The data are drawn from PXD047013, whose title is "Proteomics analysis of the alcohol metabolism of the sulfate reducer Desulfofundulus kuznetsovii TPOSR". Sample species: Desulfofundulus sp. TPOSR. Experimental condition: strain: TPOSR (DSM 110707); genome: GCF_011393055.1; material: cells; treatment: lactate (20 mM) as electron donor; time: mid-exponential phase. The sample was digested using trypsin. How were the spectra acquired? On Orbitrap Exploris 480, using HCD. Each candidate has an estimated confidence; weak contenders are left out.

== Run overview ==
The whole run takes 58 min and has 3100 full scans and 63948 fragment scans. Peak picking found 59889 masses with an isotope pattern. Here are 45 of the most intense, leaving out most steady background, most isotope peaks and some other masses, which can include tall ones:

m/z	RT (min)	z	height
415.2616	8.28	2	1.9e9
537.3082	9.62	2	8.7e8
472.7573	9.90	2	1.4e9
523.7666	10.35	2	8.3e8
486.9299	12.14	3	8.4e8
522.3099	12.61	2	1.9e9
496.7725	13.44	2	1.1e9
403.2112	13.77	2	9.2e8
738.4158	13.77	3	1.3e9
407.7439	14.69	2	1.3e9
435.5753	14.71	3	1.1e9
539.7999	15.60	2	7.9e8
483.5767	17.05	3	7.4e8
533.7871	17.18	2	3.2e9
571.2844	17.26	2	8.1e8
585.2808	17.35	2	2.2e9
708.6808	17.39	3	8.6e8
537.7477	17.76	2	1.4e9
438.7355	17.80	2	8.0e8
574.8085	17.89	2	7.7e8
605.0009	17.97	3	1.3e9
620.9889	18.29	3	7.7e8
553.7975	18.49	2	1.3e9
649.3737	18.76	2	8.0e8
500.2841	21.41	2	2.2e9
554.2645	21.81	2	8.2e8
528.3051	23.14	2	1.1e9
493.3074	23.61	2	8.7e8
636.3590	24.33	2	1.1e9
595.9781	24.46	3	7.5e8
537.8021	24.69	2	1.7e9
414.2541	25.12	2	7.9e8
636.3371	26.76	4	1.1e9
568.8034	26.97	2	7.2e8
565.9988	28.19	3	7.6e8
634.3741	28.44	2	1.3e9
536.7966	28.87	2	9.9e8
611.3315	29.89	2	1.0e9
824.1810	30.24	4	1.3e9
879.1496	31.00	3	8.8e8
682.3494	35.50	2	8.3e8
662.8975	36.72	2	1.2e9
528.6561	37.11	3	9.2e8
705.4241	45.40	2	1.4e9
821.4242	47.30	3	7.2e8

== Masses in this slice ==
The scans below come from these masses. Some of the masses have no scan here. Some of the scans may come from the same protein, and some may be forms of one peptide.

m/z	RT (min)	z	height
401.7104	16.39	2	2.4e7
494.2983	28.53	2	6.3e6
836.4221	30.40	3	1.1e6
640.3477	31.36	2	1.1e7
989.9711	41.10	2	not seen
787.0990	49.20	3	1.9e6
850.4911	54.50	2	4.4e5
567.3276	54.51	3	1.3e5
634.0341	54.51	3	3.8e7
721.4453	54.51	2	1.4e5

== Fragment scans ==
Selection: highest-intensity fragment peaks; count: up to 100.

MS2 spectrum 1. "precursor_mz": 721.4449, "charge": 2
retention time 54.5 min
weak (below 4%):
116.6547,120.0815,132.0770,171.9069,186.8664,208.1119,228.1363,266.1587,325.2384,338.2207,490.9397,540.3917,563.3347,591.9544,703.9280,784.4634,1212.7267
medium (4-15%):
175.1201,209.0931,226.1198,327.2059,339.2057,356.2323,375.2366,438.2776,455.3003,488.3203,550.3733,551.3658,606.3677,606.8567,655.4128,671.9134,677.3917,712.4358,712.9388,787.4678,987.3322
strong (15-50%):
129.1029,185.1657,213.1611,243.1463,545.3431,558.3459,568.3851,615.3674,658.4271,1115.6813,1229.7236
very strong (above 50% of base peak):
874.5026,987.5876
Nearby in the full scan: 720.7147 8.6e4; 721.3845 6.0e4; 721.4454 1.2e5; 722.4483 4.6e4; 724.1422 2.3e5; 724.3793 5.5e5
Assignment: VINKLSELGLSLR, 0.99
Fragment annotation:
y1	175.12
a2	185.17
b2	213.16
IN internal	228.14
NK internal	243.15
b3	327.21
INK internal	356.23
y3	375.24
b4-NH3	438.28
b4	455.30
y4	488.32
a5	540.39
y5	545.34
b5-H2O	550.37
y10 2+	558.35
b5	568.39
y11-H2O 2+	606.37
y11-NH3 2+	606.86
y11 2+	615.37
b6	655.41
y6	658.43
y12 2+	671.91
precursor-H2O 2+	712.44
precursor-NH3 2+	712.94
b7	784.46
y7	787.47
y8	874.50
y9	987.59
y10	1115.68
y11	1229.72

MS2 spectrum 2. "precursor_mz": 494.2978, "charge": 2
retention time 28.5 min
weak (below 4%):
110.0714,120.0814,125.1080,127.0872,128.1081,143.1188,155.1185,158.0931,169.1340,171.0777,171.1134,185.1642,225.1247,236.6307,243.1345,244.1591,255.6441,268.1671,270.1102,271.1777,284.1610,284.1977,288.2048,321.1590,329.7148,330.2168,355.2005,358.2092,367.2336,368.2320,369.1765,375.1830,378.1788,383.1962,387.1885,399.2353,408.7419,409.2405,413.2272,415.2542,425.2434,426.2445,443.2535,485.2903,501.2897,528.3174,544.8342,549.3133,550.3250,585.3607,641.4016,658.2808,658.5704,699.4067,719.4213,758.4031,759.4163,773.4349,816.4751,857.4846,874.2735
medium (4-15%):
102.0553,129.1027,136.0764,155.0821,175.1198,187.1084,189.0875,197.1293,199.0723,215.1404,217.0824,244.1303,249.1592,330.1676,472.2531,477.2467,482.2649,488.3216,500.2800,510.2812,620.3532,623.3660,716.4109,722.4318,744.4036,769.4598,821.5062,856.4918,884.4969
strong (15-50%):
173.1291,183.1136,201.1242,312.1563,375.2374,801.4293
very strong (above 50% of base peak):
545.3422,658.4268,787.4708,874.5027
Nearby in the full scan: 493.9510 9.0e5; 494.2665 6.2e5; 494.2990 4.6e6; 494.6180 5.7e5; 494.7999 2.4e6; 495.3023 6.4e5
Compared with scan 1, this peptide measures about 454.29 Da lighter. The peaks in common include scan 1's y1, y3, y4, y5, y6, y7 and y8. Moved by the same mass: scan 1's b6 to 201.12 (b2 here), b7 to 330.17 (b3 here).
Assignment: LSELGLSLR, 0.99
Fragment annotation:
immonium E	102.06
LG-CO internal	143.12
y1-NH3	158.09
LG internal	171.11
a2	173.13
y1	175.12
b2-H2O	183.11
SE-CO internal	189.09
SE-H2O internal	199.07
b2	201.12
EL-CO internal	215.14
SE internal	217.08
EL-H2O internal	225.12
EL internal	243.13
y2-NH3	271.18
LGL internal	284.20
y2	288.20
b3-H2O	312.16
y6 2+	329.71
b3	330.17
y3-NH3	358.21
y3	375.24
SELG internal	387.19
a4	415.25
b4-H2O	425.24
b4	443.25
b5-H2O	482.26
precursor-H2O 2+	485.29
y4	488.32
y5-NH3	528.32
y5	545.34
y6-NH3	641.40
y6	658.43
y7-H2O	769.46
y7	787.47
y8-H2O	856.49
y8-NH3	857.48
y8	874.50

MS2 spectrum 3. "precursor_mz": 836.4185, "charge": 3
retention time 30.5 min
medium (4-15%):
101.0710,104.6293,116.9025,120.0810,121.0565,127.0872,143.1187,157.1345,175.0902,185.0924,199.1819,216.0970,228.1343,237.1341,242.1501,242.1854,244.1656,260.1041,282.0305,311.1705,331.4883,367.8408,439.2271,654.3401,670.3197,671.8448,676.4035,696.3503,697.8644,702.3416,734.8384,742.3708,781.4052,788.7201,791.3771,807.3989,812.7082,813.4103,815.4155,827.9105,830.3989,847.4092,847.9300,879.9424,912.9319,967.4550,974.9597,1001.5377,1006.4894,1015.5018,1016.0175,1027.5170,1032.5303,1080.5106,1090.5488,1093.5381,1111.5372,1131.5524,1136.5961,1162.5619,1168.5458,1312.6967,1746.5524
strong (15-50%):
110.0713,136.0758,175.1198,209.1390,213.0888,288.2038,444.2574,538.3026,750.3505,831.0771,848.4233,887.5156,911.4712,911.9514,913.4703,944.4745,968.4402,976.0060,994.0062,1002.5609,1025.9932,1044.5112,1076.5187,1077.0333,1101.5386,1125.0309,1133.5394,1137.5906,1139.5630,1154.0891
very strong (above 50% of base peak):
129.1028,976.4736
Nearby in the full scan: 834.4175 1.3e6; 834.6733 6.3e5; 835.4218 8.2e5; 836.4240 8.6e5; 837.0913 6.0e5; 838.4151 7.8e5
Assignment: AGINTVEELIQRNEEDM(+15.99)M(+15.99)KVR, 0.90
Fragment annotation:
a2	101.07
y1	175.12
b3	242.15
b5-H2O	439.23
b6-H2O	538.30
b12-NH3 2+	654.34
y10 2+	670.32
y5	696.35
precursor-H2O 3+	830.40
y13 2+	847.41
y14-CH4SO 2+	879.94
y14 2+	911.95
y15-H2O 2+	967.46
y15 2+	976.47
y16 2+	1025.99
y17 2+	1076.52
y18-CH4SO 2+	1101.54
y18-NH3 2+	1125.03
y18 2+	1133.54

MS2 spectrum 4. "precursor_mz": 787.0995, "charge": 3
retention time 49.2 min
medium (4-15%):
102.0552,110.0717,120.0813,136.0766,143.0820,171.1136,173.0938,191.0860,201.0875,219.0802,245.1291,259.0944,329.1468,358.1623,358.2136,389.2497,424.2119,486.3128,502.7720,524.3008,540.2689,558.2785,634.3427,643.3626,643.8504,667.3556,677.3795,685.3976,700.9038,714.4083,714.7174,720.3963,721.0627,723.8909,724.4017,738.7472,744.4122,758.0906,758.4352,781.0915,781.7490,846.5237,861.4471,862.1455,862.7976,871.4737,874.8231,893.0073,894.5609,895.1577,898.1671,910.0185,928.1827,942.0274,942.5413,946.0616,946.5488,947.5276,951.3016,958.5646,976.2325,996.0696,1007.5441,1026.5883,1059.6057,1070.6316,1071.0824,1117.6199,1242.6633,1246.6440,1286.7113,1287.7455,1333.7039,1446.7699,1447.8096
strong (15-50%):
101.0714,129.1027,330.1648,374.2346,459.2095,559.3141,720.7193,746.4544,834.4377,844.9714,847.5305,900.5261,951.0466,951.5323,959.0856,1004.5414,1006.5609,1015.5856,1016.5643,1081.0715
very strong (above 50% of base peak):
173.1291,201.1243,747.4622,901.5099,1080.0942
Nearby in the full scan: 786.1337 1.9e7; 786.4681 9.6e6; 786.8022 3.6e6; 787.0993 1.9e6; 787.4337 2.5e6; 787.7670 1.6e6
Assignment: SLEEVINKLSELGLSLRKSDE, 0.99
Fragment annotation:
immonium E	102.06
LG internal	171.11
a2	173.13
b2	201.12
EE internal	259.09
b3	330.16
EEV internal	358.16
b4	459.21
y9 2+	502.77
b5-H2O	540.27
b5	558.28
y10 2+	559.31
y12 2+	667.36
y18 3+	677.38
y19 3+	720.40
y13 2+	723.89
y20 3+	758.09
precursor-H2O 3+	781.09
y7	834.44
y15 2+	844.97
y16-NH3 2+	893.01
y16 2+	901.51
y17-H2O 2+	942.03
y17-NH3 2+	942.54
y8	947.53
y17 2+	951.05
y9	1004.54
y18-H2O 2+	1006.56
b9	1026.59
y19-H2O 2+	1071.08
y19 2+	1080.09
y10	1117.62
b11	1242.66
y11	1246.64
y12	1333.70
y13	1446.77

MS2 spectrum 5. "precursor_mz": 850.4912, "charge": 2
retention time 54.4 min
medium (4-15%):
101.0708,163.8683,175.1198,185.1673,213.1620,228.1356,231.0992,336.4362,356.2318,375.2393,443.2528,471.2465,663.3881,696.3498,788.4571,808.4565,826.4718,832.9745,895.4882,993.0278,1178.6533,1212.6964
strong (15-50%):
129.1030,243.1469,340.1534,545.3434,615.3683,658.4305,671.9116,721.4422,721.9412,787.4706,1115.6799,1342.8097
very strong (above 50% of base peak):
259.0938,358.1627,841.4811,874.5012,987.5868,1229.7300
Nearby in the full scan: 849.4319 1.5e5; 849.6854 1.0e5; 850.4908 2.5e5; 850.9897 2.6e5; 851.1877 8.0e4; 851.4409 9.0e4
Compared with scan 1, the neutral mass is about 258.09 Da heavier. The two peak together, so the shorter may have broken off the longer in the ion source. Recurring here: that scan's y6, y7, y8, y9, y10, y11, y11 2+ and y12 2+. Shifted by that mass: that scan's b2 to 471.25 (b4 here), b5 to 826.47 (b7 here).
Assignment: EEVINKLSELGLSLR, 0.99
Fragment annotation:
y1	175.12
VI-CO internal	185.17
VI internal	213.16
IN internal	228.14
a2	231.10
NK internal	243.15
b2	259.09
b3-H2O	340.15
INK internal	356.23
b3	358.16
y3	375.24
a4	443.25
b4	471.25
y5	545.34
y11 2+	615.37
y6	658.43
y12-NH3 2+	663.39
y12 2+	671.91
y13 2+	721.44
y13 2+ 13C	721.94
y7	787.47
b7-H2O	808.46
b7	826.47
precursor-H2O 2+	841.48
y8	874.50
b8-H2O	895.49
y9	987.59
y10	1115.68
y11-NH3	1212.70
y11	1229.73
y12	1342.81

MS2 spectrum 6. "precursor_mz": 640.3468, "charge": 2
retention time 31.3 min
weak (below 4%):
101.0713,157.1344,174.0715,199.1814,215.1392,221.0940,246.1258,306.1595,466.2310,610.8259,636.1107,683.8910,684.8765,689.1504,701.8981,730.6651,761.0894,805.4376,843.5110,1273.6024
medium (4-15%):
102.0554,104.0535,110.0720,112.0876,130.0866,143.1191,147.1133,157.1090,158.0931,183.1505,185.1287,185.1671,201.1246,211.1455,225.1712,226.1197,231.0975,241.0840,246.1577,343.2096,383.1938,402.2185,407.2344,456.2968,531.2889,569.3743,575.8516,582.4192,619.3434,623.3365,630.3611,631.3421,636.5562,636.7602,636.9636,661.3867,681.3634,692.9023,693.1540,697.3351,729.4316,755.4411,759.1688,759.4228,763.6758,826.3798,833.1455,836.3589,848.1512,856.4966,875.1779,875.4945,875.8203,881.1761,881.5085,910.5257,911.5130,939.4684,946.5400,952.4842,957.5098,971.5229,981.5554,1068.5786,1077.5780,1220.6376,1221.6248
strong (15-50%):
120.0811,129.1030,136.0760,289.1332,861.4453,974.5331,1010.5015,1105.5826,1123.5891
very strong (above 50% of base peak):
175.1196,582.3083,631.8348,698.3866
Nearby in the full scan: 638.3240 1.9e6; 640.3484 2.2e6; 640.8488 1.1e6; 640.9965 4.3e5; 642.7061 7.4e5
Assignment: RIALEDYLMR, 0.99
Fragment annotation:
immonium E	102.06
immonium M	104.05
immonium R-NH3	112.09
immonium Y	136.08
y1-H2O	157.11
IA-CO internal	157.13
y1-NH3	158.09
y1	175.12
IA internal	185.13
y2-NH3	289.13
y2	306.16
y3-NH3	402.22
y4	582.31
precursor-H2O 2+	631.34
precursor-NH3 2+	631.83
b6-NH3	681.36
y5	697.34
b6	698.39
y6	826.38
b7	861.45
y7	939.47
a8	946.54
b8-NH3	957.51
b8	974.53
y8	1010.50
a9	1077.58
b9	1105.58
y9	1123.59

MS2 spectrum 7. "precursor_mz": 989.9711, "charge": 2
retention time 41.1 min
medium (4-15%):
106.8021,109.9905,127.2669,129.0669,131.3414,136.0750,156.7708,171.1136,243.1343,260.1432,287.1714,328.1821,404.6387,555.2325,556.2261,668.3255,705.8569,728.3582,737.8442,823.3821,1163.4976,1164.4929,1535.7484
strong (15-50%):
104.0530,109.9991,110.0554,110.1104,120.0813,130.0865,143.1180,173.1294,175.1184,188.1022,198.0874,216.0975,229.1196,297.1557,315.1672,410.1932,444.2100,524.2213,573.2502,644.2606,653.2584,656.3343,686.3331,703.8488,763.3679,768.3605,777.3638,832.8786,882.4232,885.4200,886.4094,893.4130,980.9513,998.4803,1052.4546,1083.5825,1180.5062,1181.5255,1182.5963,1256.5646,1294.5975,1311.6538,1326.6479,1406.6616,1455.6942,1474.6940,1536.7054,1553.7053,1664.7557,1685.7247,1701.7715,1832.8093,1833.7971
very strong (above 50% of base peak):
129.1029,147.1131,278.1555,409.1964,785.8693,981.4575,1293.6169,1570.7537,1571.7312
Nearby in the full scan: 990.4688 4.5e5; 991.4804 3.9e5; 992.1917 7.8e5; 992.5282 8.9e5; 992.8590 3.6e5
Assignment: NTVEELIQRNEEDMMK, 0.99
Fragment annotation:
immonium M	104.05
y1-H2O	129.10
y1-NH3	130.09
y1	147.11
a2	188.10
b2-H2O	198.09
b2	216.10
VE internal	229.12
EL internal	243.13
y2-H2O	260.14
y2	278.16
a3	287.17
b3-H2O	297.16
b3	315.17
y3	409.20
b4	444.21
y4	524.22
b5-H2O	555.23
b5-NH3	556.23
b5	573.25
y5	653.26
b6-H2O	668.33
b6	686.33
y11 2+	703.85
b12 2+	728.36
y12 2+	768.36
b13-NH3 2+	777.36
b13 2+	785.87
y13 2+	832.88
y14 2+	882.42
precursor-H2O 2+	980.95
precursor-NH3 2+	981.46
y8	1052.45
b9	1083.58
y9-NH3	1163.50
y9-NH3 13C	1164.49
y9	1180.51
y10	1293.62
b11	1326.65
y11	1406.66
b12	1455.69
y12	1535.75
b13-NH3	1553.71
b13	1570.75
y13	1664.76
b14	1701.77
b15	1832.81
b15 13C	1833.80

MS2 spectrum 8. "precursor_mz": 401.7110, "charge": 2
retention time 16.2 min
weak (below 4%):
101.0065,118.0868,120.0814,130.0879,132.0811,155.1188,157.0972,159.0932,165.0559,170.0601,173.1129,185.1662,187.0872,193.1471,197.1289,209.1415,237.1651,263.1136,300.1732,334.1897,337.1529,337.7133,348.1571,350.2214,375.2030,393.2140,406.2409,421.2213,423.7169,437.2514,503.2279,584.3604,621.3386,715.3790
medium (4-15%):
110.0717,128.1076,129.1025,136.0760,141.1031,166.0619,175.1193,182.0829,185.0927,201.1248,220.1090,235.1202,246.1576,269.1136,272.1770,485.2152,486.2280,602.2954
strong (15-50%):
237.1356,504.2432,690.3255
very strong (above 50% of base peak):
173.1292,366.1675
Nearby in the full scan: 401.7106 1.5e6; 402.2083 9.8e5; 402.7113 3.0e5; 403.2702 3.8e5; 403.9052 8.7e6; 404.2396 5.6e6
Assignment: SIVHPSY, 0.99
Fragment annotation:
immonium H	110.07
immonium Y	136.08
PS-CO internal	157.10
a2	173.13
y1	182.08
PS internal	185.09
b2	201.12
VH-CO internal	209.14
HP internal	235.12
VH internal	237.14
y2	269.11
VHP internal	334.19
y3-H2O	348.16
IVH internal	350.22
y3	366.17
VHPS internal	421.22
b4	437.25
y4-H2O	485.22
y4	503.23
y5	602.30
b6	621.34
y6	715.38

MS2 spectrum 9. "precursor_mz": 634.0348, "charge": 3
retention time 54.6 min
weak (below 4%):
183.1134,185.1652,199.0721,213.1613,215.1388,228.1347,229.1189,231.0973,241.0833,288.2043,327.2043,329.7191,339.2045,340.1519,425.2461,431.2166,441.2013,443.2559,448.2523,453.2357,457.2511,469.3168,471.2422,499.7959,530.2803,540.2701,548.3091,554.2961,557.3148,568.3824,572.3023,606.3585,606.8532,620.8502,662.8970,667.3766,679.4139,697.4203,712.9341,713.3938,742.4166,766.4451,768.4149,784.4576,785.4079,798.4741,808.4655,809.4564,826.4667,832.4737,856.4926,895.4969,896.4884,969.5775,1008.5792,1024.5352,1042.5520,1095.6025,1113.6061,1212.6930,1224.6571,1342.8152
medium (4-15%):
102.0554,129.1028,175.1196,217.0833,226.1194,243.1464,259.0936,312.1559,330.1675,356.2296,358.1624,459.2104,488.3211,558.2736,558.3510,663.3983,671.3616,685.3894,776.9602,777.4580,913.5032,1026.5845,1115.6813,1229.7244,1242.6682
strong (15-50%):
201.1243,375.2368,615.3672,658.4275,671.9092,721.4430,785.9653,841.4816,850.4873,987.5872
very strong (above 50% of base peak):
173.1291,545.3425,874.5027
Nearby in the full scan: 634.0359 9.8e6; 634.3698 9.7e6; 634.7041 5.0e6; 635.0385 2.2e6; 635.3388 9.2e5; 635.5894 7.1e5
Against scan 5, this peptide measures about 200.11 Da heavier. The two peak together, so the shorter may have broken off the longer in the ion source. Shared peaks include scan 5's y8, y9, y10, y11, y11 2+, y12, y12 2+ and y13 2+. Shifted by that mass: that scan's b2 to 459.21 (b4 here), b3 to 558.27 (b5 here), b4 to 671.36 (b6 here), b7 to 1026.58 (b9 here).
Assignment: SLEEVINKLSELGLSLR, 0.99
Fragment annotation:
immonium E	102.06
a2	173.13
y1	175.12
b2-H2O	183.11
VI-CO internal	185.17
SE-H2O internal	199.07
b2	201.12
VI internal	213.16
SE internal	217.08
IN internal	228.13
EV internal	229.12
EE-CO internal	231.10
EE-H2O internal	241.08
NK internal	243.15
EE internal	259.09
y2	288.20
b3-H2O	312.16
VIN internal	327.20
y6 2+	329.72
b3	330.17
EEV-H2O internal	340.15
INK internal	356.23
EEV internal	358.16
y3	375.24
a4	431.22
b4-H2O	441.20
b8-H2O 2+	448.25
b8 2+	457.25
b4	459.21
INKL internal	469.32
y4	488.32
a5	530.28
b5-H2O	540.27
y5	545.34
b10-H2O 2+	548.31
b10 2+	557.31
b5	558.27
y10 2+	558.35
y11-H2O 2+	606.36
y11-NH3 2+	606.85
y11 2+	615.37
y6	658.43
y12-NH3 2+	663.40
b6	671.36
y12 2+	671.91
y13-NH3 2+	712.93
y13 2+	721.44
y14-H2O 2+	776.96
y14-NH3 2+	777.46
b7	785.41
y14 2+	785.97
y15-H2O 2+	841.48
y15 2+	850.49
y8-H2O	856.49
y8	874.50
b8-H2O	895.50
b8	913.50
y9-H2O	969.58
y9	987.59
b9-H2O	1008.58
b9	1026.58
b10-H2O	1095.60
y10	1115.68
y11-NH3	1212.69
b11-H2O	1224.66
y11	1229.72
b11	1242.67
y12	1342.82

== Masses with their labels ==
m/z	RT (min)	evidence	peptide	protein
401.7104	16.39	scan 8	SIVHPSY	PRSS1 of Bos taurus, a contaminant
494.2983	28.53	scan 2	LSELGLSLR	rpoA
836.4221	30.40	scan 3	AGINTVEELIQRNEEDM(+15.99)M(+15.99)KVR	rpoA
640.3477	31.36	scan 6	RIALEDYLMR	Predicted ATPase of the ABC class (A0A1M6BNC2)
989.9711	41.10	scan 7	NTVEELIQRNEEDMMK	rpoA
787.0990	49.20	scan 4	SLEEVINKLSELGLSLRKSDE	rpoA
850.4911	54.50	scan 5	EEVINKLSELGLSLR	rpoA
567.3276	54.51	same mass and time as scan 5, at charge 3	EEVINKLSELGLSLR	rpoA
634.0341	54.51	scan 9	SLEEVINKLSELGLSLR	rpoA
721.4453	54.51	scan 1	VINKLSELGLSLR	rpoA

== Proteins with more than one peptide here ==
- Scans 1, 2, 3, 4, 5, 7 and 9: 7 peptides of DNA-directed RNA polymerase subunit alpha (rpoA, A0A1M6GAI9, Desulfofundulus thermosubterraneus). These scans cover residues 269-289 and 295-315 of its 315 residues.